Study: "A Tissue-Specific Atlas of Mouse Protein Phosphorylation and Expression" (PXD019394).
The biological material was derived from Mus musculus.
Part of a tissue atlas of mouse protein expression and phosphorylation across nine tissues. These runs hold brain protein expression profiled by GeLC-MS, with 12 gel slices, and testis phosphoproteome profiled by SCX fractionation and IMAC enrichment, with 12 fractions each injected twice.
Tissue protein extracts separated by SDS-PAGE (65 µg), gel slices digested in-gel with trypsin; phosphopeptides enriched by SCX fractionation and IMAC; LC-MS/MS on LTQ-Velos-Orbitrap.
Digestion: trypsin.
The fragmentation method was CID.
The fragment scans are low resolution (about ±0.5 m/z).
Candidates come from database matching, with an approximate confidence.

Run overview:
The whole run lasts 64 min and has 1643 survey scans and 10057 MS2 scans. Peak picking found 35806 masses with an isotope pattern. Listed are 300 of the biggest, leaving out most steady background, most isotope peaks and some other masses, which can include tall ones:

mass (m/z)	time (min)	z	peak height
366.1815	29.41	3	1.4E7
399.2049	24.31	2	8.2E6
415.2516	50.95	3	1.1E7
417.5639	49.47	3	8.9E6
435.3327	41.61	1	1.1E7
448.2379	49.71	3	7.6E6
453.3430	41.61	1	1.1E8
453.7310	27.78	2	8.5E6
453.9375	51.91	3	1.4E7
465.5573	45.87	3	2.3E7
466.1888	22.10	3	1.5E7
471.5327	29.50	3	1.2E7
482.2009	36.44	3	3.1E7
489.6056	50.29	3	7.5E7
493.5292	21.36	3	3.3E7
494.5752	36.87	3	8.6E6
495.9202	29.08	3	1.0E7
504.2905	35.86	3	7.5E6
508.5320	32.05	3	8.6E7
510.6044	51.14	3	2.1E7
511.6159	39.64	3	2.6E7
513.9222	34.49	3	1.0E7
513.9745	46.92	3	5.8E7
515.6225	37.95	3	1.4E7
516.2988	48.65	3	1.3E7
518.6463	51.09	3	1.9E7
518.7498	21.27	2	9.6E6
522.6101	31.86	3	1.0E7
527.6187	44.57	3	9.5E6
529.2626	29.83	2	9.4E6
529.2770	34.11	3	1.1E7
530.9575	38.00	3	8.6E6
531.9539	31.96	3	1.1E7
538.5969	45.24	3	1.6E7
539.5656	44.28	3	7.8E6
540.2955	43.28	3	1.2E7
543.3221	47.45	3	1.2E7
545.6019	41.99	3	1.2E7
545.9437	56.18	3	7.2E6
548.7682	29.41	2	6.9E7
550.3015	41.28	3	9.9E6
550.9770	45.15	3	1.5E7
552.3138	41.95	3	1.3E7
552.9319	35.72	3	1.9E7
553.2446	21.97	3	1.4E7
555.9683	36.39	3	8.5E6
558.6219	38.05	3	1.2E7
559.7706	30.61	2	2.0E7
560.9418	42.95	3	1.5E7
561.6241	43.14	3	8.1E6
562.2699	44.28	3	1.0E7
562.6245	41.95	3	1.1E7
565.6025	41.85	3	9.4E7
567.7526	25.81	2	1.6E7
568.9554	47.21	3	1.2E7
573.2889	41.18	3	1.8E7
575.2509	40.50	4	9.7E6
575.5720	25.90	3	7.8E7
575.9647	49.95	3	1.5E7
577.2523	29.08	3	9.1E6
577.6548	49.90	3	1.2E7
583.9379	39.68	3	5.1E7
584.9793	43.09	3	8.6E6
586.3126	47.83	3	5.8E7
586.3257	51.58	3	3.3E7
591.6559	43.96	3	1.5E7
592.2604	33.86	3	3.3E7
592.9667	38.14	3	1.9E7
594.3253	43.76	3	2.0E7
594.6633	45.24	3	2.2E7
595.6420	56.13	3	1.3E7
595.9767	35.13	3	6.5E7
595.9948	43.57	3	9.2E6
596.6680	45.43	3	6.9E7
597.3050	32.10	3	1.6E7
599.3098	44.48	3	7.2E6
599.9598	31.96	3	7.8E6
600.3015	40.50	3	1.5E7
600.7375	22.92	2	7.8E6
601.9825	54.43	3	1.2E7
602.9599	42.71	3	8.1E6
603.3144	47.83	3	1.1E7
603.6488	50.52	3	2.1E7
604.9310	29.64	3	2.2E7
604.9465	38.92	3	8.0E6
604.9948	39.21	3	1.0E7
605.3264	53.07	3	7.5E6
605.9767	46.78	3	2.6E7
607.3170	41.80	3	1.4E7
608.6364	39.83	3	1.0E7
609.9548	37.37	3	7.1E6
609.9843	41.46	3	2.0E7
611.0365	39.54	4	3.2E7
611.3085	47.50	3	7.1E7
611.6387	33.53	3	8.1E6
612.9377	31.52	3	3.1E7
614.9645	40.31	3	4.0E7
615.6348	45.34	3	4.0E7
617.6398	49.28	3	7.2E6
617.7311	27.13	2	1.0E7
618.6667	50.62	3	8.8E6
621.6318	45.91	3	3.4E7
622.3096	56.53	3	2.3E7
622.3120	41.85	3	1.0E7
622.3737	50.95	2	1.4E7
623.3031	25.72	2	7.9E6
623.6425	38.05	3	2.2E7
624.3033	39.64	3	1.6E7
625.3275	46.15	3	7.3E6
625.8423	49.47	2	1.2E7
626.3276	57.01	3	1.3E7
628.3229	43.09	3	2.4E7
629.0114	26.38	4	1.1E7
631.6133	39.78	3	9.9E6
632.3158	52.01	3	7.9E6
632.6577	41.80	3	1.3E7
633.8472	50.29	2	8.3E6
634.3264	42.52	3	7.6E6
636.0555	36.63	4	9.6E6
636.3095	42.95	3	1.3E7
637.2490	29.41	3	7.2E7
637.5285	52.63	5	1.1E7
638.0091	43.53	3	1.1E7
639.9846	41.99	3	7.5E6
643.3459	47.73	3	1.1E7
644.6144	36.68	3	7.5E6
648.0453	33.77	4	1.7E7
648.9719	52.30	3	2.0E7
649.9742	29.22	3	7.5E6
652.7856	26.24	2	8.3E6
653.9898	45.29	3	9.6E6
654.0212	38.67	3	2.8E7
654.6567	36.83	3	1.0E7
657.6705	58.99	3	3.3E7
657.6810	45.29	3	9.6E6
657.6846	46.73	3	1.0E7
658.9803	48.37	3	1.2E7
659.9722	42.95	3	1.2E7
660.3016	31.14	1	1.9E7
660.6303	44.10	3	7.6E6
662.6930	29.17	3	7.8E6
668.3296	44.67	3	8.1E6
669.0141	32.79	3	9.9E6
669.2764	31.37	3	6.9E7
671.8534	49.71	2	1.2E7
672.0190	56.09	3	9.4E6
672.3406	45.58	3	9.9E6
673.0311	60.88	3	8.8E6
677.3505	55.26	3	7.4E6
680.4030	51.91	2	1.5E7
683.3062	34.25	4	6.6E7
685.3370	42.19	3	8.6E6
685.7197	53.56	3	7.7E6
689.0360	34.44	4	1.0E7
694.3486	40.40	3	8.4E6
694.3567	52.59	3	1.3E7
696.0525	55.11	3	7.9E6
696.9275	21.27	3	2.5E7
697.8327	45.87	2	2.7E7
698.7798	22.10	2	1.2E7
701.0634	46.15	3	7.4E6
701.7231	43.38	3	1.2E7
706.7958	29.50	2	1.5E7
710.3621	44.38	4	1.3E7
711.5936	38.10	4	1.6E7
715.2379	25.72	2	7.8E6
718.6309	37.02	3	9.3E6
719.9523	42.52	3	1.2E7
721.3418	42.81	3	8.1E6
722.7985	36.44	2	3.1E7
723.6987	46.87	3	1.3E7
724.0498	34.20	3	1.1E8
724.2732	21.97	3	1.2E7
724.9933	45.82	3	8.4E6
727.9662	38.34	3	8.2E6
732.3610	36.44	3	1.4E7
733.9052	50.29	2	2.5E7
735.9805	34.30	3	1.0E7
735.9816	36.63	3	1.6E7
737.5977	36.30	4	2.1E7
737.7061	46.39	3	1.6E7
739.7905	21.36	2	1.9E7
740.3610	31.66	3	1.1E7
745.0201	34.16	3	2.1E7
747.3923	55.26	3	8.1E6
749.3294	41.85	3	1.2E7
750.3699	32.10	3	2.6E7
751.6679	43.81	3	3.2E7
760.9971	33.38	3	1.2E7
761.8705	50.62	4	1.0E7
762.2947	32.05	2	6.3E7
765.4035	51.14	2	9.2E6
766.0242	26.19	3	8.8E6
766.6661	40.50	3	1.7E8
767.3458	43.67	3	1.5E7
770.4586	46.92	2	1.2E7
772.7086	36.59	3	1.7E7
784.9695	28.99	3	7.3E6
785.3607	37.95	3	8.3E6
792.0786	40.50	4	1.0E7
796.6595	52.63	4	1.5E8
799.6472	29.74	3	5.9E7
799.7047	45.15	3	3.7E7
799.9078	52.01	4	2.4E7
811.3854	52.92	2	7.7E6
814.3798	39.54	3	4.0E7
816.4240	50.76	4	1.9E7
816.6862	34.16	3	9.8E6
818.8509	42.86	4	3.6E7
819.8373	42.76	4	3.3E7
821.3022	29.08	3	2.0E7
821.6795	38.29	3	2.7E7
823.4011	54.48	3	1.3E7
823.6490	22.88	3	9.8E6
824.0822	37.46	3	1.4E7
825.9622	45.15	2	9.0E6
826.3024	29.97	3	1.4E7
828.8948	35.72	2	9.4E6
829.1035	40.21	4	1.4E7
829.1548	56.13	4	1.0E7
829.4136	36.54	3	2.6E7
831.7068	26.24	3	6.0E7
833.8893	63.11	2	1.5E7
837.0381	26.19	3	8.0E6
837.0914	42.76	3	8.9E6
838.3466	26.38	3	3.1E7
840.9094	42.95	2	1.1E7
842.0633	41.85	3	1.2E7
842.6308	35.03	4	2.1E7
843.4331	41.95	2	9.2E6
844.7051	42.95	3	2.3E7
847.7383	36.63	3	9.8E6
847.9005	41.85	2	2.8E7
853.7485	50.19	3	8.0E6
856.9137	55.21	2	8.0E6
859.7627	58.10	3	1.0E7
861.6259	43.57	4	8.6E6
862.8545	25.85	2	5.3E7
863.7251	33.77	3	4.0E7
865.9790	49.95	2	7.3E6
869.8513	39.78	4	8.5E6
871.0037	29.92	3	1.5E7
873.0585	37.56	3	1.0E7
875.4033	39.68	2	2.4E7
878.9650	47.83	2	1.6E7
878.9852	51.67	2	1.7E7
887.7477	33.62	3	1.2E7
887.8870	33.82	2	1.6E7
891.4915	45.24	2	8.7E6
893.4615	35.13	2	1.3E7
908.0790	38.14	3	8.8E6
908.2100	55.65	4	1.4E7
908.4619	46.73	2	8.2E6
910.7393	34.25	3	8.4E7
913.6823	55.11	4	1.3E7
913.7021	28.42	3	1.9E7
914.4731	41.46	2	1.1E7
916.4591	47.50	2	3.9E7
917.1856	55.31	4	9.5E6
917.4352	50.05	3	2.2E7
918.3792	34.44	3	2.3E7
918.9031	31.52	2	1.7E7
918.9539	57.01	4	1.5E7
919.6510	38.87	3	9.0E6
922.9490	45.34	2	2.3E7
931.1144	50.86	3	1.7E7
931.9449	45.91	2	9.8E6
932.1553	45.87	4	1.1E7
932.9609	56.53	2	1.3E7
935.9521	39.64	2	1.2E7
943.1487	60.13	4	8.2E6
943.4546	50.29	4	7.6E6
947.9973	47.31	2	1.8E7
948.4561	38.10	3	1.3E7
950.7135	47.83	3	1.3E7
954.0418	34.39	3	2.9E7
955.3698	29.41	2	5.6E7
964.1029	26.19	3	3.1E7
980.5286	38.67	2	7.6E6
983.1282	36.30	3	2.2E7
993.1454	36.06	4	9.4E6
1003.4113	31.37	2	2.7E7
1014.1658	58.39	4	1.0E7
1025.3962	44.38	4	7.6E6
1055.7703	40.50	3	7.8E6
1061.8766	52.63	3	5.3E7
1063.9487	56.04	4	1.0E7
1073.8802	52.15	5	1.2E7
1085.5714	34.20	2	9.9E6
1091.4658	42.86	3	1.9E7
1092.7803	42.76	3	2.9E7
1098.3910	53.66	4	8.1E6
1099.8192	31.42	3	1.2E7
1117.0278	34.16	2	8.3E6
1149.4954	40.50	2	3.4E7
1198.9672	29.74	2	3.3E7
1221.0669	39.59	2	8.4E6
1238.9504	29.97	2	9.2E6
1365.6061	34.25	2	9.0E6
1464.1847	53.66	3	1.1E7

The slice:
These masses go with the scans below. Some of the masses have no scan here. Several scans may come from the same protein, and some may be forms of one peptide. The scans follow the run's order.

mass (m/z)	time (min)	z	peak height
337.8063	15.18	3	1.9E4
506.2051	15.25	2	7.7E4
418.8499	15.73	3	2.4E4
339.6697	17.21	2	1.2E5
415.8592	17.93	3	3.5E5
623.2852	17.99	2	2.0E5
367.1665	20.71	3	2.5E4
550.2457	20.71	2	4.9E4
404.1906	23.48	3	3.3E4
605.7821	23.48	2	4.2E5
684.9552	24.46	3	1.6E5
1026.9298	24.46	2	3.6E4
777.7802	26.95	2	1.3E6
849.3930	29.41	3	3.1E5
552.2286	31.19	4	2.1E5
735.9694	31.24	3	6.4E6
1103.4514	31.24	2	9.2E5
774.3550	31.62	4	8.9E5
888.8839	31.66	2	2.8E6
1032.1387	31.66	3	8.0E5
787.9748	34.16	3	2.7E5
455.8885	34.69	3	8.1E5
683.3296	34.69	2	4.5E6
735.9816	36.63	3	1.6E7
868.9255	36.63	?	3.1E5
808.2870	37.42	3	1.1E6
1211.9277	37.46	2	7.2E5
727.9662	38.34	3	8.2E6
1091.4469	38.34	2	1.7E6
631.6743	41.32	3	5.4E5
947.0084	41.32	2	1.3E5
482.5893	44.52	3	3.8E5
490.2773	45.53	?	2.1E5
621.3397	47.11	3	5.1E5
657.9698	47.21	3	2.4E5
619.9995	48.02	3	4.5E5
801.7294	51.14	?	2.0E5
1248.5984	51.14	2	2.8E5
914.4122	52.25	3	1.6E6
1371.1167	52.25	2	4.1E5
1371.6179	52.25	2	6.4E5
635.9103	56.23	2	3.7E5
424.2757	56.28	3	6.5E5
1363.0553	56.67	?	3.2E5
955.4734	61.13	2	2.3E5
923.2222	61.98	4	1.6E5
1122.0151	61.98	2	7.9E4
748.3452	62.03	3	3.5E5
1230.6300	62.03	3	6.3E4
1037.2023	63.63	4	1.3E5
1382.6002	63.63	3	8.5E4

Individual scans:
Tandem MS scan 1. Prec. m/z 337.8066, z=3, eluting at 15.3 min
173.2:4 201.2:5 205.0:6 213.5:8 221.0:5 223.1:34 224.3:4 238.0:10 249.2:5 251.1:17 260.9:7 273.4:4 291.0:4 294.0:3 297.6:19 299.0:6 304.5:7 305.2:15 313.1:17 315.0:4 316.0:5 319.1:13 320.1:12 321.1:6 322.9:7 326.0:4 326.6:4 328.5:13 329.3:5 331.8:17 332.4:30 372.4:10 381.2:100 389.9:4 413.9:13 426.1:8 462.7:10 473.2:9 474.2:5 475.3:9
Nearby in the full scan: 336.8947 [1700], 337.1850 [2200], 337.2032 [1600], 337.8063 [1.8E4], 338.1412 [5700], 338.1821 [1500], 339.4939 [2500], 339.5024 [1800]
What each peak is: y3 = 426.1 | y5^2+ = 297.6 | y6^2+ = 381.2 | y7^2+ = 462.7 | b2 = 251.1 | y7-98^2+ = 413.9 | b6-98^2+ = 313.1 | a2 = 223.1 | prec-98^3+ = 305.2
What it could be:
1. SYS[+79.9663]PAHNR (99%)
From: Thyroid hormone receptor-associated protein 3 (Thrap3, Q569Z6)

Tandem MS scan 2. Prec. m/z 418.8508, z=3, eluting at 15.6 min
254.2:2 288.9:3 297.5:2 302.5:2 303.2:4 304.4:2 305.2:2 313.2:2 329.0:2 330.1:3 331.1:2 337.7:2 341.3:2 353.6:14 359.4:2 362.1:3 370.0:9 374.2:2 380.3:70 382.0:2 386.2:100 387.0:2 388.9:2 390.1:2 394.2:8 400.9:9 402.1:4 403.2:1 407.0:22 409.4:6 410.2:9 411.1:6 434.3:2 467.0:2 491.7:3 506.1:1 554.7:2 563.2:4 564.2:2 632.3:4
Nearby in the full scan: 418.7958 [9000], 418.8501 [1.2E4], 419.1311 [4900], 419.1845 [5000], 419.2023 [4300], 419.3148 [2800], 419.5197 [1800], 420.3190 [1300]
What each peak is: y3 = 305.2 | y4 = 434.3 | y5 = 563.2 | b5^2+ = 303.2 | b3-98 = 313.2 | b3-17 = 394.2 | b4-98 = 410.2 | b5-98^2+ = 254.2 | b6-98^2+ = 297.5 | b7-98^2+ = 362.1 | prec-98^3+ = 386.2 | y5 iso1 = 564.2
What it could be:
1. SRS[+79.9663]PPSEEASK (60%)
2. S[+79.9663]RSPPSEEASK (25%)
The doubt is over which residue is modified.
From: Protein FRA10AC1 homolog (Fra10ac1, Q8BP78)

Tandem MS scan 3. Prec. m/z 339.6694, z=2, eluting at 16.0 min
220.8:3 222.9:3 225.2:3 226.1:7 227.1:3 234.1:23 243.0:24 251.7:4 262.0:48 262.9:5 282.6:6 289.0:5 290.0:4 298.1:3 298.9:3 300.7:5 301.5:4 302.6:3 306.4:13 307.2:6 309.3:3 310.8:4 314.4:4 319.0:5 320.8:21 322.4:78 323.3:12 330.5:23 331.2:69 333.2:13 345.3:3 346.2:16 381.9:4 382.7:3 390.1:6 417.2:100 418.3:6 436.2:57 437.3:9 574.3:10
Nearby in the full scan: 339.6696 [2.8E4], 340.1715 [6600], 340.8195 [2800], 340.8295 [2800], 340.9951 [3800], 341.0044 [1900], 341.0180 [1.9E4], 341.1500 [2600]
What each peak is: no assignments
What it could be: unidentified

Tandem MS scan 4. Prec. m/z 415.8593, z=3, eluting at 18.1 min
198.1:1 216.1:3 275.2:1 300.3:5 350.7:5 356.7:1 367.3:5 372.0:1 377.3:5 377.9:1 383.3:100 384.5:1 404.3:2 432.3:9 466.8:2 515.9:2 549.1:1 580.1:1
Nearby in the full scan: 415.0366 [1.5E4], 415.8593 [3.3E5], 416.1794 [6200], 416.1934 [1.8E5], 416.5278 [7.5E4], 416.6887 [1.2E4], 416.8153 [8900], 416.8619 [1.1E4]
What each peak is: y5^2+ = 300.3 | y7^2+ = 432.3 | b2 = 216.1 | b9^3+ = 367.3 | prec-98^3+ = 383.3
What it could be:
1. SKS[+79.9663]PS[+79.9663]PLKNK (90%)
From: Pre-mRNA cleavage complex 2 protein Pcf11 (Pcf11, G3X9Z4)

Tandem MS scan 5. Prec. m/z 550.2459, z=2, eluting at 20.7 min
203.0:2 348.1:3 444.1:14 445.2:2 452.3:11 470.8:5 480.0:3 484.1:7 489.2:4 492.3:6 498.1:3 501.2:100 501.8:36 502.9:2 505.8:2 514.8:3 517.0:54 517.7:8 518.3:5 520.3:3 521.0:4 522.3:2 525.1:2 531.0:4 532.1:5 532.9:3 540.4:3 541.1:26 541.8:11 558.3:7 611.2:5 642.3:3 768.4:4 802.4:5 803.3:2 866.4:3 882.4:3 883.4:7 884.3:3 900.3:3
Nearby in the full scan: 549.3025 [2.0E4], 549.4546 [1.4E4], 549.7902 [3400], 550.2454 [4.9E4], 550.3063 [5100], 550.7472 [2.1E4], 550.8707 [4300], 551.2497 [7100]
What each peak is: y4 = 444.1 | y5 = 611.2 | y7 = 900.3 | y8^2+ = 514.8 | b4 = 489.2 | b7 = 866.4 | y6-98 = 642.3 | y7-98 = 802.4 | b5-98 = 558.3 | b7-98 = 768.4 | prec-98^2+ = 501.2 | prec-18^2+ = 541.1 | y4 iso1 = 445.2 | y7-98 iso1 = 803.3
What it could be:
1. AKC[+57.0215]ES[+79.9663]PLSK (95%)
From: X-ray repair cross-complementing protein 5 (Xrcc5, P27641)

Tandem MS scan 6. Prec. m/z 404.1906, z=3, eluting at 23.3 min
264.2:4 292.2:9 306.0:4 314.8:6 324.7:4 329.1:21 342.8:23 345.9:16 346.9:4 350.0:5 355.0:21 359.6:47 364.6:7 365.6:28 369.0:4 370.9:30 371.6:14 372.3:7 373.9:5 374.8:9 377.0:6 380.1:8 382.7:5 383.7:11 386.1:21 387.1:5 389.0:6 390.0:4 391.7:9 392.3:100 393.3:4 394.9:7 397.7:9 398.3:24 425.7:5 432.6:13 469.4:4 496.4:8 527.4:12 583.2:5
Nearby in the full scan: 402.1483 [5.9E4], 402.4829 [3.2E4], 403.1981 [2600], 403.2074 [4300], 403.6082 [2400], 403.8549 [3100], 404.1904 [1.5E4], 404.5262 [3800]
What each peak is: y3 = 329.1 | y4 = 496.4 | y5 = 583.2 | y5^2+ = 292.2 | y6^2+ = 342.8 | b5 = 527.4 | b5^2+ = 264.2 | b6^2+ = 314.8
What it could be:
1. RADALTSS[+79.9663]PGR (90%)
2. RADALTS[+79.9663]SPGR (5%)
The doubt is over which residue is modified.
From: DNA replication licensing factor MCM2 (Mcm2, P97310)

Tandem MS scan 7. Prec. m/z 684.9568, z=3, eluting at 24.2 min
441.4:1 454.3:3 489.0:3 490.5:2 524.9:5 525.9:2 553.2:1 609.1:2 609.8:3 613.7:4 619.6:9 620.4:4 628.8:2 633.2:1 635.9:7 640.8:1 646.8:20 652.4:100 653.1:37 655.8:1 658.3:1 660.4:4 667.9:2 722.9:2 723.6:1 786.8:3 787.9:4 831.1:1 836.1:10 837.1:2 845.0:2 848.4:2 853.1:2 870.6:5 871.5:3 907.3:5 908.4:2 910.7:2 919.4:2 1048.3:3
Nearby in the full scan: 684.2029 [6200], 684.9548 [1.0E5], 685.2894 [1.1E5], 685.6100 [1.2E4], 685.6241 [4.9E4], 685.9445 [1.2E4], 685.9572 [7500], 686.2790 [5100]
What each peak is: y9 = 907.3 | y9^2+ = 454.3 | y15^2+ = 836.1 | y12-98^2+ = 609.8 | y15-98^2+ = 786.8 | b9-98 = 1048.3 | prec-98^3+ = 652.4 | y9 iso1 = 908.4
What it could be:
1. SKS[+79.9663]PEKELS[+79.9663]PSNSSSSNK (95%)
From: Zinc finger protein 318 (Znf318, Q99PP2)

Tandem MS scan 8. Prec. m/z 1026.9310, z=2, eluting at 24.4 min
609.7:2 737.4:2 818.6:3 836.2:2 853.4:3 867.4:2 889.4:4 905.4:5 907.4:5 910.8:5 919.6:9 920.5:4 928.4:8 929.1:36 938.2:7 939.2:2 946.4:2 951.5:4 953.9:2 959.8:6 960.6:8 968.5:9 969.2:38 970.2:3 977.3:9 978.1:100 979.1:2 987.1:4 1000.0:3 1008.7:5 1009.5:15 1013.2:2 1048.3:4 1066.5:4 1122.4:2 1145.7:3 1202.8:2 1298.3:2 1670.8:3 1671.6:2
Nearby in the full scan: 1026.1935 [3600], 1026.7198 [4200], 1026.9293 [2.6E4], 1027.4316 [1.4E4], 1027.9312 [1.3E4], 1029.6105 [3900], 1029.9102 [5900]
What each peak is: y15 = 1670.8 | y16^2+ = 919.6 | b9 = 1066.5 | b15^2+ = 853.4 | y9-98 = 889.4 | y12-98^2+ = 609.7 | b9-98 = 968.5 | b9-18 = 1048.3 | a8 = 951.5 | prec-98^2+ = 978.1 | y15 iso1 = 1671.6
What it could be:
1. SKS[+79.9663]PEKELSPS[+79.9663]NSSSSNK (20%)
2. SKS[+79.9663]PEKELSPSNSSS[+79.9663]SNK (10%)
3. SKS[+79.9663]PEKELSPSNS[+79.9663]SSSNK (10%)
4. SKS[+79.9663]PEKELSPSNSS[+79.9663]SSNK (10%)
The doubt is over which residue is modified.
From: Zinc finger protein 318 (Znf318, Q99PP2), if the peptide is right

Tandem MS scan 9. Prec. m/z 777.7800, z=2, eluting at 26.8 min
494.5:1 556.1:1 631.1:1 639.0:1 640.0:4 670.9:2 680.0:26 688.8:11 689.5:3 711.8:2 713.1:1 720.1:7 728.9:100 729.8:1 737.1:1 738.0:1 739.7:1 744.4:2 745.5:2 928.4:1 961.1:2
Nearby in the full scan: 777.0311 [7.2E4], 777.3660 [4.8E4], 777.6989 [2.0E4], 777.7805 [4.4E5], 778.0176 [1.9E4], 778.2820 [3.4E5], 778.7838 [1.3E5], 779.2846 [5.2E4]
What each peak is: y5 = 720.1 | b4-98 = 556.1 | b5-98 = 737.1 | prec-98^2+ = 728.9
What it could be:
1. S[+79.9663]RS[+79.9663]YT[+79.9663]PEYRR (45%)
2. S[+79.9663]RSY[+79.9663]T[+79.9663]PEYRR (10%)
3. SRS[+79.9663]Y[+79.9663]T[+79.9663]PEYRR (5%)
The doubt is over which residue is modified.
From: Transformer-2 protein homolog alpha (Tra2a, Q6PFR5), if the peptide is right

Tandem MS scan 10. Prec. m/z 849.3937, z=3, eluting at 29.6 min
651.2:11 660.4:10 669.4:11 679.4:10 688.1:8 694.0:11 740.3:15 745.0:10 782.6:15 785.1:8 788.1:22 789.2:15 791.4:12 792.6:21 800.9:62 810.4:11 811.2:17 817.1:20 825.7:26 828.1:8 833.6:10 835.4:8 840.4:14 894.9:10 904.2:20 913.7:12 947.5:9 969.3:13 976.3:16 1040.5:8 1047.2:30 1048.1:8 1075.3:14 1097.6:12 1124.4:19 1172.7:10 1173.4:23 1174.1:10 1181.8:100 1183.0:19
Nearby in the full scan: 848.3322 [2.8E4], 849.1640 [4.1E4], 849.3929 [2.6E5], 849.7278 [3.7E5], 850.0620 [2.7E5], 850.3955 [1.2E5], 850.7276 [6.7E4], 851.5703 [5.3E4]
What each peak is: y8 = 740.3 | y9 = 811.2 | y11 = 969.3 | y23^2+ = 1097.6 | y25^2+ = 1181.8 | b11 = 976.3 | b14^2+ = 660.4 | b20^2+ = 947.5 | b24^2+ = 1075.3 | b8-18 or b14-18^2+ = 651.2
What it could be:
1. SPPATGSAYGSSQKEESAASGGAAYSK (90%)
From: Thyroid hormone receptor-associated protein 3 (Thrap3, Q569Z6)

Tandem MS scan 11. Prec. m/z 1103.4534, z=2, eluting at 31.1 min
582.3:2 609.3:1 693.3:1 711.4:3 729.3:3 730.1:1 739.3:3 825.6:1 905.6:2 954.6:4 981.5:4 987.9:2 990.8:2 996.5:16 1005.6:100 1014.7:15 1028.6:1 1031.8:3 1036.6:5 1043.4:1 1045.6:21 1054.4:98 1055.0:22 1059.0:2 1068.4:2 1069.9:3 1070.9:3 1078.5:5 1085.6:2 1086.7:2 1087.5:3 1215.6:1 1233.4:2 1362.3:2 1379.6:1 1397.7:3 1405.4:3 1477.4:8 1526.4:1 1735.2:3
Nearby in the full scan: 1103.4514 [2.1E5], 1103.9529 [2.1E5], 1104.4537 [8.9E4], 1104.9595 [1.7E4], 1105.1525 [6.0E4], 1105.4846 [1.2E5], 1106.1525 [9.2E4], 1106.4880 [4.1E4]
What each peak is: y6 = 729.3 | b11 = 1233.4 | b12 = 1362.3 | b13 = 1477.4 | b13^2+ = 739.3 | y6-18 = 711.4 | y17-98^2+ = 954.6 | y18-18^2+ = 1059.0 | b18-98^2+ = 981.5 | prec-98^2+ = 1054.4
What it could be:
1. AERGGS[+79.9663]S[+79.9663]GEELEDEEPVKK (99%)
From: Hepatoma-derived growth factor-related protein 2 (Hdgfl2, Q3UMU9)

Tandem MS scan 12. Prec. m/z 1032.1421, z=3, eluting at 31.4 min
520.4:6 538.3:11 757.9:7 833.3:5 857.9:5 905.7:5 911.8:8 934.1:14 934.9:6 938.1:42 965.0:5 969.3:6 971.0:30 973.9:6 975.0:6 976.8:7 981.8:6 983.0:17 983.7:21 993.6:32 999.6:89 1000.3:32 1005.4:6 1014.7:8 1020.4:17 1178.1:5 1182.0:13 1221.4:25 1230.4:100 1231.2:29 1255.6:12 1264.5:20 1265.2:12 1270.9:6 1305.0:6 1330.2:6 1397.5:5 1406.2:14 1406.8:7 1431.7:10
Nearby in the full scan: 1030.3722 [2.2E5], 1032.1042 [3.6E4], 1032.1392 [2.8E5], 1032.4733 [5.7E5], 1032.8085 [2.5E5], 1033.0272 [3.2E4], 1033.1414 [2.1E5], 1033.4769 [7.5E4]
Against scan 10, the neutral mass is about 548.25 Da heavier. The peaks in common include that scan's y11 and y25^2+. Moved by the same mass, divided by the ion's charge: scan 10's b14^2+ to 934.1 (b19^2+ here).
What each peak is: y11 = 969.3 | y18^2+ = 857.9 | y20^2+ = 975.0 | y25^2+ = 1182.0 | y26^2+ = 1230.4 | y29^2+ = 1406.2 | y29^3+ = 938.1 | y30^3+ = 971.0 | b19^2+ = 934.1 | b24^2+ = 1178.1 | b31^3+ = 983.7 | y27-98^2+ = 1264.5 | b6-98 = 538.3 | b21-98^2+ = 1014.7 | b28-98^2+ = 1265.2 | b25^2+ or y26-18^2+ = 1221.4 | prec-98^3+ = 999.6
What it could be:
1. SPVGKS[+79.9663]PPATGSAYGSSQKEESAASGGAAYSK (65%)
2. S[+79.9663]PVGKSPPATGSAYGSSQKEESAASGGAAYSK (10%)
3. SPVGKSPPATGS[+79.9663]AYGSSQKEESAASGGAAYSK (5%)
The doubt is over which residue is modified.
From: Thyroid hormone receptor-associated protein 3 (Thrap3, Q569Z6)

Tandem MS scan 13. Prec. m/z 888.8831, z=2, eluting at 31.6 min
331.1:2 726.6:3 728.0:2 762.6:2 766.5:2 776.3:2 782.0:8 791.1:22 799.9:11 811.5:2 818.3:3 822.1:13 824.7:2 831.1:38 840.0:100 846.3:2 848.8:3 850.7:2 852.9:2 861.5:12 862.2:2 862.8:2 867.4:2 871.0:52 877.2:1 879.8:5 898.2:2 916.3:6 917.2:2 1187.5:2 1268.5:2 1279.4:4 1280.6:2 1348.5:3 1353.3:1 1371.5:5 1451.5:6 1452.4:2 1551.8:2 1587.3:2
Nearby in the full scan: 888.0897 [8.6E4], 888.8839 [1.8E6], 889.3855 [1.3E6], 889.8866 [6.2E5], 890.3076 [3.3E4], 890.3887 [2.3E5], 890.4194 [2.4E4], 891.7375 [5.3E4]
What each peak is: y3 = 331.1 | y7 = 861.5 | y12 = 1451.5 | y12^2+ = 726.6 | b8 = 916.3 | b11 = 1279.4 | y13-98^2+ = 728.0 | y14-18^2+ = 811.5 | b8-98 = 818.3 | b8-18 = 898.2 | b12-98 = 1348.5 | prec-98^2+ = 840.0 | prec-18^2+ = 879.8 | b8 iso1 = 917.2 | y12 iso1 = 1452.4
What it could be:
1. HSTPS[+79.9663]PTKYSLS[+79.9663]PSK (55%)
2. HST[+79.9663]PSPTKYSLS[+79.9663]PSK (15%)
3. HSTPS[+79.9663]PTKYSLSPS[+79.9663]K (5%)
4. HSTPS[+79.9663]PTKYS[+79.9663]LSPSK (5%)
The doubt is over which residue is modified.
From: E3 SUMO-protein ligase RanBP2 (Ranbp2, Q9ERU9)

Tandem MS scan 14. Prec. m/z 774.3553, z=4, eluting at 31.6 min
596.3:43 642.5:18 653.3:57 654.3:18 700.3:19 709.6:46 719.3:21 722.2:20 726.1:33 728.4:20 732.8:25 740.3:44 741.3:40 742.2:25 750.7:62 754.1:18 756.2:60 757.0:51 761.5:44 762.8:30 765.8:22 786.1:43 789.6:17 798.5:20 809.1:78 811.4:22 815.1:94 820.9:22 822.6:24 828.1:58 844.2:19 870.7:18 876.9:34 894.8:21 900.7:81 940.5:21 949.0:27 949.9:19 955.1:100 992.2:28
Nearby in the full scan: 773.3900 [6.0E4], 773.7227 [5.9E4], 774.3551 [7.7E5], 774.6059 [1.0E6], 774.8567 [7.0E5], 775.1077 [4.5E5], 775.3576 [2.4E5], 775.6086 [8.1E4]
What each peak is: y6 = 596.3 | y7 = 653.3 | y8 = 740.3 | y9 = 811.4 | y16^2+ = 786.1 | b15^2+ = 719.3 | b16^2+ = 762.8 | b21^3+ = 709.6 | y7 iso1 = 654.3
What it could be:
1. SPVGKS[+79.9663]PPATGSAYGSSQKEESAASGGAAYSK (35%)
2. S[+79.9663]PVGKSPPATGSAYGSSQKEESAASGGAAYSK (35%)
3. SPVGKSPPATGS[+79.9663]AYGSSQKEESAASGGAAYSK (10%)
The doubt is over which residue is modified.
From: Thyroid hormone receptor-associated protein 3 (Thrap3, Q569Z6), if the peptide is right

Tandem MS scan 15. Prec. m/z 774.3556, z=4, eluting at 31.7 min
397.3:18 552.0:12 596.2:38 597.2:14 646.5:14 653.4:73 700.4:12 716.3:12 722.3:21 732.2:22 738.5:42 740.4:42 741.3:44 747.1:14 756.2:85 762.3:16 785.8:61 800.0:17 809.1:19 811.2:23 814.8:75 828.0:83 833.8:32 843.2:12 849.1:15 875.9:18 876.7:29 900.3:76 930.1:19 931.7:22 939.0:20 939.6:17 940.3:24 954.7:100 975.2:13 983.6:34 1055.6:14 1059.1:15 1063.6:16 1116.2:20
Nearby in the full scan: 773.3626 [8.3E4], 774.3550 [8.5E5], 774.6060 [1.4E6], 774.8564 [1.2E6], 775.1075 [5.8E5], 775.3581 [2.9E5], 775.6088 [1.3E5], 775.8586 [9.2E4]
What each peak is: y3 = 397.3 | y6 = 596.2 | y7 = 653.4 | y8 = 740.4 | y19^2+ = 939.6 | y20^2+ = 975.2 | y23^3+ = 732.2 | b21^2+ = 1063.6 | b22^3+ = 738.5 | b26^3+ = 833.8 | b28^3+ = 876.7 | b29^3+ = 900.3 | b30^3+ = 954.7 | b31^3+ = 983.6 | y8-18 = 722.3 | b7-17 = 716.3 | y16^2+ or b24^3+ = 785.8 | y6 iso1 = 597.2
What it could be:
1. S[+79.9663]PVGKSPPATGSAYGSSQKEESAASGGAAYSK (45%)
2. SPVGKS[+79.9663]PPATGSAYGSSQKEESAASGGAAYSK (35%)
3. SPVGKSPPATGS[+79.9663]AYGSSQKEESAASGGAAYSK (5%)
The doubt is over which residue is modified.
From: Thyroid hormone receptor-associated protein 3 (Thrap3, Q569Z6)

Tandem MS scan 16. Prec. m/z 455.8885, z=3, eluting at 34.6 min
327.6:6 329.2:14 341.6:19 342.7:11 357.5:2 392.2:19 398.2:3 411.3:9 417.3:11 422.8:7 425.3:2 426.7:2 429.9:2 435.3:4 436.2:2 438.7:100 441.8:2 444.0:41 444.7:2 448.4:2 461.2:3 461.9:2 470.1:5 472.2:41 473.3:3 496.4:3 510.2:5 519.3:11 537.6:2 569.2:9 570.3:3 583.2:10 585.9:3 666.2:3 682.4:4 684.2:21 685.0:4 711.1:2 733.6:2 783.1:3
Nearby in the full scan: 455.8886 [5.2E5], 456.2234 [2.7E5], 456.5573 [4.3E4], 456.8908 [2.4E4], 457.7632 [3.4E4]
What each peak is: y3 = 329.2 | y5 = 583.2 | y6 = 684.2 | b4 = 472.2 | b5 = 569.2 | b6 = 682.4 | b6^2+ = 341.6 | b7^2+ = 392.2 | y4-98 = 398.2 | y6-18 = 666.2 | y8-18^2+ = 438.7 | b4 iso1 = 473.3 | b5 iso1 = 570.3
What it could be:
1. RISDPLTSS[+79.9663]PGR (95%)
2. RISDPLTS[+79.9663]SPGR (5%)
The doubt is over which residue is modified.
From: DNA replication licensing factor MCM2 (Mcm2, P97310)

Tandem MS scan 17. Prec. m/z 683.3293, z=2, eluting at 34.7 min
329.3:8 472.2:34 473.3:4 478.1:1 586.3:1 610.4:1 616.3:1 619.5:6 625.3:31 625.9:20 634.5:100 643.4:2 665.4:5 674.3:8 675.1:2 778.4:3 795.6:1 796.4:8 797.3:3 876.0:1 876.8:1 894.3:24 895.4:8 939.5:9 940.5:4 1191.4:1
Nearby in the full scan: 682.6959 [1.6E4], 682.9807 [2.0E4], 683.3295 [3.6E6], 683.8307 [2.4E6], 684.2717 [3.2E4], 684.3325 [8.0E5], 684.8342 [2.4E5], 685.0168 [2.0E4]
What each peak is: y8 = 894.3 | b4 = 472.2 | y6-98 = 586.3 | y8-98 = 796.4 | b6-17 = 665.4 | b9-98 = 939.5 | y3 or a3 = 329.3 | prec-98^2+ = 634.5 | prec-18^2+ = 674.3 | b4 iso1 = 473.3 | y8 iso1 = 895.4 | b9-98 iso1 = 940.5
What it could be:
1. RISDPLTSS[+79.9663]PGR (80%)
2. RISDPLTS[+79.9663]SPGR (5%)
The doubt is over which residue is modified.
From: DNA replication licensing factor MCM2 (Mcm2, P97310)

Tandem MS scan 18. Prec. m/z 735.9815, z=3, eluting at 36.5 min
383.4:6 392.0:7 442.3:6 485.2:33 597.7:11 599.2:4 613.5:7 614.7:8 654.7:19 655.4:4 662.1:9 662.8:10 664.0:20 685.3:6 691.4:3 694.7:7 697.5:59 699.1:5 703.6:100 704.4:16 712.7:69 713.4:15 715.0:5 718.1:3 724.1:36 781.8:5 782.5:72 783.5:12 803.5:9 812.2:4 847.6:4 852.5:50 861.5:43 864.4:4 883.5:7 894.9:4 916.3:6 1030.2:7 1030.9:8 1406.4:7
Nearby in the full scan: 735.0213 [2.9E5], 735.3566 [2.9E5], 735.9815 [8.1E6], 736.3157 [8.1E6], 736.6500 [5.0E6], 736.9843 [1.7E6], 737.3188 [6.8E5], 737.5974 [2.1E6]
What each peak is: y4 = 485.2 | y6 = 685.3 | y7 = 782.5 | y7^2+ = 392.0 | y8 = 883.5 | y8^2+ = 442.3 | b9^2+ = 597.7 | b10^2+ = 662.1 | b11^2+ = 712.7 | b14^2+ = 861.5 | y15-18^2+ = 894.9 | b10-98^2+ = 613.5 | b11-18 = 1406.4 | b14-18^2+ = 852.5 | b17-98^3+ = 654.7 | b11-98^2+ or y12-17^2+ = 664.0 | prec-98^3+ = 703.6 | y7 iso1 = 783.5
What it could be:
1. KRDS[+79.9663]ES[+79.9663]ESDETPTVPQLK (75%)
2. KRDS[+79.9663]ESES[+79.9663]DETPTVPQLK (10%)
3. KRDSES[+79.9663]ES[+79.9663]DETPTVPQLK (5%)
The doubt is over which residue is modified.
From: H/ACA ribonucleoprotein complex subunit DKC1 (Dkc1, Q9ESX5)

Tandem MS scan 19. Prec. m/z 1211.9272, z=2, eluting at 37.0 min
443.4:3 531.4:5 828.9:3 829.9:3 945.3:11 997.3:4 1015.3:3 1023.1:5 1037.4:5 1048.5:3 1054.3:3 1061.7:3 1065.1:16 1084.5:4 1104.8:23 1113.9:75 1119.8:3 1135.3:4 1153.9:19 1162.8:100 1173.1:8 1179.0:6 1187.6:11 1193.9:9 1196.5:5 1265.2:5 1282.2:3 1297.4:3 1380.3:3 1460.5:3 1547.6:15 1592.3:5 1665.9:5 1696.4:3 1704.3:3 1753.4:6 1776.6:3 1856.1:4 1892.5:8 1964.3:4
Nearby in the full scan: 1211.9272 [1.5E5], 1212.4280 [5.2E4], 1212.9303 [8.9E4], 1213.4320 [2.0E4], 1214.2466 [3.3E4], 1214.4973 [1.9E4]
What each peak is: y5 = 531.4 | y9 = 1015.3 | y11 = 1297.4 | b5 = 443.4 | b9 = 945.3 | b16 = 1892.5 | y9-18 = 997.3 | y12-18 = 1460.5 | b14-98 = 1592.3 | a13 = 1547.6 | prec-98^2+ = 1162.8
What it could be:
1. AKGGEEEEDT[+79.9663]S[+79.9663]DS[+79.9663]DSDGLTLK (60%)
2. AKGGEEEEDT[+79.9663]S[+79.9663]DSDS[+79.9663]DGLTLK (15%)
3. AKGGEEEEDT[+79.9663]SDS[+79.9663]DS[+79.9663]DGLTLK (5%)
4. AKGGEEEEDTS[+79.9663]DS[+79.9663]DS[+79.9663]DGLTLK (5%)
The doubt is over which residue is modified.
From: Death-inducer obliterator 1 (Dido1, Q8C9B9)

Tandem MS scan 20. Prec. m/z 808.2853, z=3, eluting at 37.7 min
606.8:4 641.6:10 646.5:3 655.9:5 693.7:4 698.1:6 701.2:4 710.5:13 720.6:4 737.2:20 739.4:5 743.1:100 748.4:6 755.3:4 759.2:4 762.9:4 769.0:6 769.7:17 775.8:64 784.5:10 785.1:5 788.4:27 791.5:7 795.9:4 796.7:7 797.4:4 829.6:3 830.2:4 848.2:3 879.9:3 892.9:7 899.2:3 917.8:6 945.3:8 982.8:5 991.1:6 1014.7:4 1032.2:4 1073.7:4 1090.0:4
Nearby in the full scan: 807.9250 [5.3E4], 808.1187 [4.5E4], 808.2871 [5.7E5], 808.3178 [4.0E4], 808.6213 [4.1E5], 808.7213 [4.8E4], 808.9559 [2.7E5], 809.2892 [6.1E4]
What each peak is: b7 = 701.2 | b9 = 945.3 | b12-98^2+ = 655.9 | b13-98^2+ = 739.4 | b14-98^2+ = 796.7 | b18-98^2+ = 982.8 | b20-98^2+ = 1090.0 | b13^2+ or y13-18^2+ = 788.4 | prec-98^3+ = 775.8
What it could be:
1. AKGGEEEEDT[+79.9663]S[+79.9663]DS[+79.9663]DSDGLTLK (65%)
2. AKGGEEEEDTS[+79.9663]DS[+79.9663]DS[+79.9663]DGLTLK (10%)
3. AKGGEEEEDT[+79.9663]S[+79.9663]DSDS[+79.9663]DGLTLK (10%)
4. AKGGEEEEDT[+79.9663]SDS[+79.9663]DS[+79.9663]DGLTLK (5%)
The doubt is over which residue is modified.
From: Death-inducer obliterator 1 (Dido1, Q8C9B9)

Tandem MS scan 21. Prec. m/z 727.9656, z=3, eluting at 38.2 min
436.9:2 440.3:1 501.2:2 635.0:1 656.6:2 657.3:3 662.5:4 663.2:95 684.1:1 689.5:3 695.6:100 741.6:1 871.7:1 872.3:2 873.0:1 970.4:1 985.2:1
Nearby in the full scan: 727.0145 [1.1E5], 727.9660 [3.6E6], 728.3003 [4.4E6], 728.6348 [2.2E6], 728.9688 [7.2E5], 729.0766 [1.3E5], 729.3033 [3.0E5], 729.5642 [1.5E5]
What each peak is: y15^3+ = 657.3 | prec-98^3+ = 695.6
What it could be:
1. RGLLYDS[+79.9663]S[+79.9663]EEDEERPAR (75%)
2. RGLLY[+79.9663]DS[+79.9663]SEEDEERPAR (10%)
3. RGLLY[+79.9663]DSS[+79.9663]EEDEERPAR (5%)
The doubt is over which residue is modified.
From: DNA replication licensing factor MCM2 (Mcm2, P97310)

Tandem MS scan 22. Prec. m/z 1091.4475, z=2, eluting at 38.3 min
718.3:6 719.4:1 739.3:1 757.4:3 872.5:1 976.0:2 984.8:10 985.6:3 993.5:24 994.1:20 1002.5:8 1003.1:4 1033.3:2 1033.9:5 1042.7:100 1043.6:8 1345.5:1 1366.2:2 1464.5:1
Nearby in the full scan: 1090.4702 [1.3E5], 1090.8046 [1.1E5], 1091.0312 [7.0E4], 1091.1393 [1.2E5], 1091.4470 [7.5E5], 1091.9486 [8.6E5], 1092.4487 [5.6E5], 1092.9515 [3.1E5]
What each peak is: y6 = 757.4 | y7 = 872.5 | y15^2+ = 984.8 | b6 = 718.3 | y15-18^2+ = 976.0 | prec-98^2+ = 1042.7 | b6 iso1 = 719.4
What it could be:
1. RGLLYDS[+79.9663]S[+79.9663]EEDEERPAR (90%)
From: DNA replication licensing factor MCM2 (Mcm2, P97310)

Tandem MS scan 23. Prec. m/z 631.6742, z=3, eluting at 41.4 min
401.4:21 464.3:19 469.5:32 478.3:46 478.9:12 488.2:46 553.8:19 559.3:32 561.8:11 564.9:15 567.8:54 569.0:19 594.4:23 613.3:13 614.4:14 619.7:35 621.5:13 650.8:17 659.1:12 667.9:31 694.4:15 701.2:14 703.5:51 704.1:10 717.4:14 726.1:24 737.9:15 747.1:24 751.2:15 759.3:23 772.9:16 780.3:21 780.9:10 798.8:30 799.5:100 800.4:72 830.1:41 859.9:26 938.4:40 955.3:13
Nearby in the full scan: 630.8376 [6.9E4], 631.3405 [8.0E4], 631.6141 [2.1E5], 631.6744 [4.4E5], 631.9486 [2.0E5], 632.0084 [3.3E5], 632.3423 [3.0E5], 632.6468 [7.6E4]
What each peak is: y4 = 488.2 | y5 = 559.3 | y7 = 759.3 | y9^2+ = 478.3 | y12^2+ = 650.8 | b10^2+ = 567.8 | b12^2+ = 667.9 | b13^2+ = 703.5 | b16^2+ = 859.9 | y6-17 = 613.3 | b14-18^2+ = 737.9 | a6 or b13-18^2+ = 694.4 | b8 or y9-17 = 938.4
What it could be:
1. LLRLPESEPVEAASPER (90%)
From: Threonylcarbamoyl-AMP synthase (Yrdc, Q3U5F4)

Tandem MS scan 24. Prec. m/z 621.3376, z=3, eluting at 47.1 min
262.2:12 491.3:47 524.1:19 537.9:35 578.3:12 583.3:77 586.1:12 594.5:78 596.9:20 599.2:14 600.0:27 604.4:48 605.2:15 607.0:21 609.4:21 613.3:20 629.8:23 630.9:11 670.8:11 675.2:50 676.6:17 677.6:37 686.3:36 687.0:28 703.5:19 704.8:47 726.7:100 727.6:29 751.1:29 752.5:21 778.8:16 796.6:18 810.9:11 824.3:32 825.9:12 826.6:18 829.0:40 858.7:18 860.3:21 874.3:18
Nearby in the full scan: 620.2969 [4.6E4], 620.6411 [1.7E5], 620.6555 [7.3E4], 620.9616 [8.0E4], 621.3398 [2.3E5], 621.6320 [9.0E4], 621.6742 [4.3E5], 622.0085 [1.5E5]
What each peak is: y4 = 491.3 | y6 = 675.2 | y13^2+ = 726.7 | b9^2+ = 537.9 | b10^2+ = 594.5 | b12^2+ = 686.3 | b13^2+ = 751.1 | b15^2+ = 858.7 | b12-18^2+ = 677.6 | y5 or b5 = 604.4 | y11^2+ or b11^2+ = 629.8
What it could be:
1. YFVPPNKDLLALEQSK (99%)
From: Pyruvate dehydrogenase phosphatase regulatory subunit, mitochondrial (Pdpr, Q7TSQ8)

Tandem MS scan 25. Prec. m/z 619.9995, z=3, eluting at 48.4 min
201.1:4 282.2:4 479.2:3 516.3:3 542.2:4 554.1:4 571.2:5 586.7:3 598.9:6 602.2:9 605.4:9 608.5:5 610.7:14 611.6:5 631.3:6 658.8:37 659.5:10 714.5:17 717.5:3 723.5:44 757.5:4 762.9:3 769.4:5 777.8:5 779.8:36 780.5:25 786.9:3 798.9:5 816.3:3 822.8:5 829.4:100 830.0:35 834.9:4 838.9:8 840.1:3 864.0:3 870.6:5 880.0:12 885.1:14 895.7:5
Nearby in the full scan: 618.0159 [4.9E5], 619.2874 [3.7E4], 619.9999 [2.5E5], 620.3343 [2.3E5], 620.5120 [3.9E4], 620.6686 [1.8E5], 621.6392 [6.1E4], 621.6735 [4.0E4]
What each peak is: y8^2+ = 516.3 | y11^2+ = 658.8 | y12^2+ = 723.5 | y13^2+ = 779.8 | y14^2+ = 829.4 | y15^2+ = 880.0 | b2 = 201.1 | b5 = 542.2 | b3-18 = 282.2
What it could be:
1. VTVLEGDILDAQC[+57.0215]LRR (99%)
From: 3 beta-hydroxysteroid dehydrogenase/Delta 5-->4-isomerase type 1 (Hsd3b1, P24815)

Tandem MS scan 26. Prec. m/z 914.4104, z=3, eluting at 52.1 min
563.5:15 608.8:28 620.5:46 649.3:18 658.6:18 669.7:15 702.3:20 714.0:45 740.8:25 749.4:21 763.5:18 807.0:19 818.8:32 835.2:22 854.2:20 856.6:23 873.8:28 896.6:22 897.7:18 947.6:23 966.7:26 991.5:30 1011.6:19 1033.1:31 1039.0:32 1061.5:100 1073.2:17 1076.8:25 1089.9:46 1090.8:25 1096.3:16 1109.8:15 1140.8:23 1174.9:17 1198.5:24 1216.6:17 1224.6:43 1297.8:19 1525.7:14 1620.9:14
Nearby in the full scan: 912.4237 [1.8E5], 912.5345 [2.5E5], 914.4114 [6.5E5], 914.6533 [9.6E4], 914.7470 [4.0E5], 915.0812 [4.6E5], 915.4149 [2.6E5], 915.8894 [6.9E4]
What each peak is: y4 = 563.5 | y5 = 620.5 | y11 = 1216.6 | y12^2+ = 658.6 | b12^2+ = 714.0 | b13 = 1525.7 | b13^2+ = 763.5 | b17^2+ = 947.6 | b19^2+ = 1061.5 | b20^2+ = 1089.9 | b21^2+ = 1140.8 | b22-18^2+ = 1224.6 | b11 or y12-18 = 1297.8
What it could be:
1. HDPGFEDQLEEEVPAAEEVGTWEK (90%)
From: MAGE family member A13 (Magea13, Q99PA7)

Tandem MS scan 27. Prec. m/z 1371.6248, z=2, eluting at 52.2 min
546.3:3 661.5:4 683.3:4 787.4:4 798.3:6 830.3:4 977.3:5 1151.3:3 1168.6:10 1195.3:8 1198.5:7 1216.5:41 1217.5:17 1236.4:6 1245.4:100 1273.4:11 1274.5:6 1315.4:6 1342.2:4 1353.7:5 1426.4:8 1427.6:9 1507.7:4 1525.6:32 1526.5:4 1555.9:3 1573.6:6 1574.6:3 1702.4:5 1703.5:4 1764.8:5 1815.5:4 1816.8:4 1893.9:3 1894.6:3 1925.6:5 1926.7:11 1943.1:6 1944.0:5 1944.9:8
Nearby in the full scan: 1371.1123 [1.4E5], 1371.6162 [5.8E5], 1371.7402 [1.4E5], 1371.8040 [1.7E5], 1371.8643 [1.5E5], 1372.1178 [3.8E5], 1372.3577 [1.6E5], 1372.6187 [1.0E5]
What each peak is: y8 = 977.3 | y11 = 1216.5 | y14 = 1573.6 | y14^2+ = 787.4 | y22^2+ = 1245.4 | b6 = 683.3 | b7 = 798.3 | b10 = 1168.6 | b12 = 1426.4 | b13 = 1525.6 | b16 = 1764.8 | b17 = 1893.9 | y4-17 = 546.3 | y7-18 = 830.3 | y11-18 = 1198.5 | y13-17 = 1427.6 | y17-17 = 1926.7 | b10-17 = 1151.3 | b13-18 = 1507.7 | y11 iso1 = 1217.5 | b13 iso1 = 1526.5 | y14 iso1 = 1574.6
What it could be:
1. HDPGFEDQLEEEVPAAEEVGTWEK as its M+1 isotope (90%)
From: MAGE family member A13 (Magea13, Q99PA7)

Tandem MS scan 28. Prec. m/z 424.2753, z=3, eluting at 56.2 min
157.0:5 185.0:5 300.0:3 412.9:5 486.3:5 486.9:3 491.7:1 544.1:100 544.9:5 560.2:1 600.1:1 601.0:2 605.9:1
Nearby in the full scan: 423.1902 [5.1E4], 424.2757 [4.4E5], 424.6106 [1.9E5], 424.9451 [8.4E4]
What each peak is: y7^2+ = 412.9 | y8^2+ = 486.3 | y9^2+ = 544.1 | b2 = 185.0 | b5 = 560.2 | a2 = 157.0
What it could be:
1. ALDFILPLIKK (99%)
From: Collagen alpha-5(VI) chain (Col6a5, A6H584)

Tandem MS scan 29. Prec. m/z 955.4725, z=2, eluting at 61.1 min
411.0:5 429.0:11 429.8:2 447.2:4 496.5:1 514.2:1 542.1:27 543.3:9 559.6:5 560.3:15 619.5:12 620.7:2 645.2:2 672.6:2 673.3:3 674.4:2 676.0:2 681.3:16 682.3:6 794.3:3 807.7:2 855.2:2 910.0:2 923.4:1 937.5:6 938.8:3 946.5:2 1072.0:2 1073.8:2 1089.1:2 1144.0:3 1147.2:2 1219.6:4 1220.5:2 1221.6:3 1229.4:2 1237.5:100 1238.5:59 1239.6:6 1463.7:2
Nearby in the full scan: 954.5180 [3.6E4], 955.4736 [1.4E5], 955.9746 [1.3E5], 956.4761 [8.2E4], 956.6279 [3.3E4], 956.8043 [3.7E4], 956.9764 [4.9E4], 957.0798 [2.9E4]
What each peak is: y6 = 681.3 | y7 = 794.3 | y10 = 1237.5 | y10^2+ = 619.5 | y11^2+ = 676.0 | b5 = 560.3 | b6 = 673.3 | y8-17 = 937.5 | y10-18 = 1219.6 | b4-18 = 429.0 | b5-18 = 542.1 | a6 = 645.2 | b6 iso1 = 674.4 | y6 iso1 = 682.3 | y10 iso1 = 1238.5
What it could be:
1. [-17.0265]-QFSTLIPWC[+57.0215]LPHTGNR (90%)
From: DNA (cytosine-5)-methyltransferase 1 (Dnmt1, P13864)

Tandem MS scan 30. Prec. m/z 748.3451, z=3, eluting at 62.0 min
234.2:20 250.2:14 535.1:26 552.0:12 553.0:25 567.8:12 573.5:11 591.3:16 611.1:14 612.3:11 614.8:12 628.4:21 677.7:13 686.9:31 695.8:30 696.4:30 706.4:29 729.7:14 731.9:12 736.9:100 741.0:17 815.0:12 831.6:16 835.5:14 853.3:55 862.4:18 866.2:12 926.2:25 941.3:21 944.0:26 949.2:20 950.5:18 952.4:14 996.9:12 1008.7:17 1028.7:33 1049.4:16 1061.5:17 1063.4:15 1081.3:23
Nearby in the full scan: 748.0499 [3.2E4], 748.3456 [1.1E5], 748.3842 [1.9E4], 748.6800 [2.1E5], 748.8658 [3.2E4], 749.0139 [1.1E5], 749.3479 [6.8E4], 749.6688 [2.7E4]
What each peak is: y2 = 234.2 | y5 = 591.3 | y6 = 706.4 | y7 = 853.3 | y8 = 952.4 | y9 = 1081.3 | b11^2+ = 695.8 | b15^2+ = 941.3 | b17^2+ = 1049.4 | b11-18^2+ = 686.9
What it could be:
1. STFFKDC[+57.0215]LYEVFDDLESK (99%)
From: Protein FAM118B (Fam118b, Q8C569)

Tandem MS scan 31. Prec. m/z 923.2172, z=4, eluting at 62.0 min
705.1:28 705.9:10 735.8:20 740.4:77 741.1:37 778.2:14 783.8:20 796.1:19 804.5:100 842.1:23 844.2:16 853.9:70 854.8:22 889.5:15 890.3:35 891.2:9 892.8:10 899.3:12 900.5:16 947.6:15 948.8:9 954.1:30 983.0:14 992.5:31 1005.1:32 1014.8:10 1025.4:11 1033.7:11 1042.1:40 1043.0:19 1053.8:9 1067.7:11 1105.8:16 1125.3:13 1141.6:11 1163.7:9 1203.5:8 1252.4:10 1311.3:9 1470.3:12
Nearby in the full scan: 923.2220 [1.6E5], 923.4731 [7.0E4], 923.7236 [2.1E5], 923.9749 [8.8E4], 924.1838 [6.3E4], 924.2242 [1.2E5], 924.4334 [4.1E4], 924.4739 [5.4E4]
What each peak is: y13^2+ = 705.1 | y14^2+ = 740.4 | y15^2+ = 804.5 | y16^2+ = 853.9 | y17^2+ = 889.5 | y18^2+ = 954.1 | y21^3+ = 741.1 | b13^2+ = 735.8 | b15^2+ = 842.1 | b18^2+ = 992.5 | b19^2+ = 1042.1 | b21^2+ = 1141.6
What it could be:
1. [-17.0265]-QDYIDYSDSGKNTLVTEAVQAPQLAAEAVNVIKR (90%)
From: H/ACA ribonucleoprotein complex subunit DKC1 (Dkc1, Q9ESX5)

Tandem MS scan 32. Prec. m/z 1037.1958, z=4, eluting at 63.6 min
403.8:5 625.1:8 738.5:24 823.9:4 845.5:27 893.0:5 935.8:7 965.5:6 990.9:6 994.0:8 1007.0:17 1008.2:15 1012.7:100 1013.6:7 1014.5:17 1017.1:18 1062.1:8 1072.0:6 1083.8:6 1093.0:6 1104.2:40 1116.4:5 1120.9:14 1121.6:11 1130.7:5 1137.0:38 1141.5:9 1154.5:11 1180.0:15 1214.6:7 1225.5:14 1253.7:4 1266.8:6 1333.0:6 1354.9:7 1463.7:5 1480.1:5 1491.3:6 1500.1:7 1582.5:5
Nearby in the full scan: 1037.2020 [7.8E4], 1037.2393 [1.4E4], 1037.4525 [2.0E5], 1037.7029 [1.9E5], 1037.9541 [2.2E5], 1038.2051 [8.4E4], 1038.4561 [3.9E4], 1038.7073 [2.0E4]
What each peak is: y6^2+ = 403.8 | y7 = 935.8 | y12 = 1463.7 | y14^2+ = 845.5 | y18^2+ = 1141.5 | y28^3+ = 1137.0 | b6 = 738.5 | y19-98^2+ = 1120.9 | y20-18^2+ = 1225.5 | y32-98^3+ = 1266.8 | b20-98^2+ = 1180.0 | prec-98^4+ = 1012.7
What it could be:
1. LHNFIIPDVLEEEEEGS[+79.9663]ES[+79.9663]EPEGQDIDELYHFVK (90%)
From: E3 ubiquitin-protein ligase SHPRH (Shprh, Q7TPQ3)

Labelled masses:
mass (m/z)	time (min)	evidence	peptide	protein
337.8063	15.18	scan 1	SYS[+79.9663]PAHNR	Thrap3
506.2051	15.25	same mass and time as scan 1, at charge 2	SYS[+79.9663]PAHNR	Thrap3
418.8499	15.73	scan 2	SRS[+79.9663]PPSEEASK (site uncertain)	Fra10ac1
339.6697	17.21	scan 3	unknown	-
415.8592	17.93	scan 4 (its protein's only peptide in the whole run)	SKS[+79.9663]PS[+79.9663]PLKNK	Pcf11 (rests on one peptide)
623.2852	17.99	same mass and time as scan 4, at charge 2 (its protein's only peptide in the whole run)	SKS[+79.9663]PS[+79.9663]PLKNK	Pcf11 (rests on one peptide)
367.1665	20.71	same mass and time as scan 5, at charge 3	AKC[+57.0215]ES[+79.9663]PLSK	Xrcc5
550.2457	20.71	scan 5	AKC[+57.0215]ES[+79.9663]PLSK	Xrcc5
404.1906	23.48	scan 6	RADALTSS[+79.9663]PGR (site uncertain)	Mcm2
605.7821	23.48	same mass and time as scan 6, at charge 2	RADALTSS[+79.9663]PGR (site uncertain)	Mcm2
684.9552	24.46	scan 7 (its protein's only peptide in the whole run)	SKS[+79.9663]PEKELS[+79.9663]PSNSSSSNK	Znf318 (rests on one peptide)
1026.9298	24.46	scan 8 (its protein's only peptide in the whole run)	SKS[+79.9663]PEKELSPS[+79.9663]NSSSSNK (only a guess)	Znf318, if the peptide is right (rests on one peptide)
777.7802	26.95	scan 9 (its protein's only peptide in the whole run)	S[+79.9663]RS[+79.9663]YT[+79.9663]PEYRR (only a guess)	Tra2a, if the peptide is right (rests on one peptide)
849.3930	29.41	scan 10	SPPATGSAYGSSQKEESAASGGAAYSK	Thrap3
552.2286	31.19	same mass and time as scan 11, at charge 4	AERGGS[+79.9663]S[+79.9663]GEELEDEEPVKK	Hdgfl2
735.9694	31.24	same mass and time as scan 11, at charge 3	AERGGS[+79.9663]S[+79.9663]GEELEDEEPVKK	Hdgfl2
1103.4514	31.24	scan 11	AERGGS[+79.9663]S[+79.9663]GEELEDEEPVKK	Hdgfl2
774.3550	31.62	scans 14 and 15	S[+79.9663]PVGKSPPATGSAYGSSQKEESAASGGAAYSK (site uncertain)	Thrap3
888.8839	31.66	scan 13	HSTPS[+79.9663]PTKYSLS[+79.9663]PSK (site uncertain)	Ranbp2
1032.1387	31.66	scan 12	SPVGKS[+79.9663]PPATGSAYGSSQKEESAASGGAAYSK (site uncertain)	Thrap3
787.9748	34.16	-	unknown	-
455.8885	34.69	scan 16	RISDPLTSS[+79.9663]PGR (site uncertain)	Mcm2
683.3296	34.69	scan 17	RISDPLTSS[+79.9663]PGR (site uncertain)	Mcm2
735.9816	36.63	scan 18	KRDS[+79.9663]ES[+79.9663]ESDETPTVPQLK (site uncertain)	Dkc1
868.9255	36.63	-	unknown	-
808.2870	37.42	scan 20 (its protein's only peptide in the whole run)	AKGGEEEEDT[+79.9663]S[+79.9663]DS[+79.9663]DSDGLTLK (site uncertain)	Dido1 (rests on one peptide)
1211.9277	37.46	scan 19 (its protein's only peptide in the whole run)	AKGGEEEEDT[+79.9663]S[+79.9663]DS[+79.9663]DSDGLTLK (site uncertain)	Dido1 (rests on one peptide)
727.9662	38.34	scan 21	RGLLYDS[+79.9663]S[+79.9663]EEDEERPAR (site uncertain)	Mcm2
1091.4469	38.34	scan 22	RGLLYDS[+79.9663]S[+79.9663]EEDEERPAR	Mcm2
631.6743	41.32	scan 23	LLRLPESEPVEAASPER	Yrdc
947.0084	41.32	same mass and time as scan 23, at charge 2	LLRLPESEPVEAASPER	Yrdc
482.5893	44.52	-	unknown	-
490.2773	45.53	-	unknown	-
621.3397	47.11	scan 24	YFVPPNKDLLALEQSK	Pdpr
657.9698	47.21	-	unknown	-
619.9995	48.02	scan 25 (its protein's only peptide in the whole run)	VTVLEGDILDAQC[+57.0215]LRR	Hsd3b1 (rests on one peptide)
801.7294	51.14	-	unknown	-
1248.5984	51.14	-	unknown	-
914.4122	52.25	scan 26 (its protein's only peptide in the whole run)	HDPGFEDQLEEEVPAAEEVGTWEK	Magea13 (rests on one peptide)
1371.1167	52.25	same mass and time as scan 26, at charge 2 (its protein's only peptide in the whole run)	HDPGFEDQLEEEVPAAEEVGTWEK	Magea13 (rests on one peptide)
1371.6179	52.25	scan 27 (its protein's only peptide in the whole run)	HDPGFEDQLEEEVPAAEEVGTWEK as its M+1 isotope	Magea13 (rests on one peptide)
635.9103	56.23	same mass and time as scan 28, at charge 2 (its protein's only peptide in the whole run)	ALDFILPLIKK	Col6a5 (rests on one peptide)
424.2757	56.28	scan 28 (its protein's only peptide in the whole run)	ALDFILPLIKK	Col6a5 (rests on one peptide)
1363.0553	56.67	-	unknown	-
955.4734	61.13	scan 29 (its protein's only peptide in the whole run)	[-17.0265]-QFSTLIPWC[+57.0215]LPHTGNR	Dnmt1 (rests on one peptide)
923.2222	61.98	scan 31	[-17.0265]-QDYIDYSDSGKNTLVTEAVQAPQLAAEAVNVIKR	Dkc1
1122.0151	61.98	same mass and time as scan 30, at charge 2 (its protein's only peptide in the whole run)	STFFKDC[+57.0215]LYEVFDDLESK	Fam118b (rests on one peptide)
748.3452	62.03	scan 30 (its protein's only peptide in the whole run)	STFFKDC[+57.0215]LYEVFDDLESK	Fam118b (rests on one peptide)
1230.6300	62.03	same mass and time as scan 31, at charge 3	[-17.0265]-QDYIDYSDSGKNTLVTEAVQAPQLAAEAVNVIKR	Dkc1
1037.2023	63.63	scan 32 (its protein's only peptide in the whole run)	LHNFIIPDVLEEEEEGS[+79.9663]ES[+79.9663]EPEGQDIDELYHFVK	Shprh (rests on one peptide)
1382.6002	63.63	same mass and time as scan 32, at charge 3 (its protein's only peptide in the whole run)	LHNFIIPDVLEEEEEGS[+79.9663]ES[+79.9663]EPEGQDIDELYHFVK	Shprh (rests on one peptide)

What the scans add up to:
- Scans 1, 10, 12 and 15: 3 peptides of Thyroid hormone receptor-associated protein 3 (Thrap3, Q569Z6). These scans cover residues 53-60 and 315-346 of its 951 residues. Scan 14 may belong here too.
- Scans 6, 16, 17, 21 and 22: 3 peptides of DNA replication licensing factor MCM2 (Mcm2, P97310). These scans cover residues 19-30, 34-44 and 133-149 of its 904 residues.
- Scans 18 and 31: 2 peptides of H/ACA ribonucleoprotein complex subunit DKC1 (Dkc1, Q9ESX5). These scans cover residues 414-465 of its 509 residues.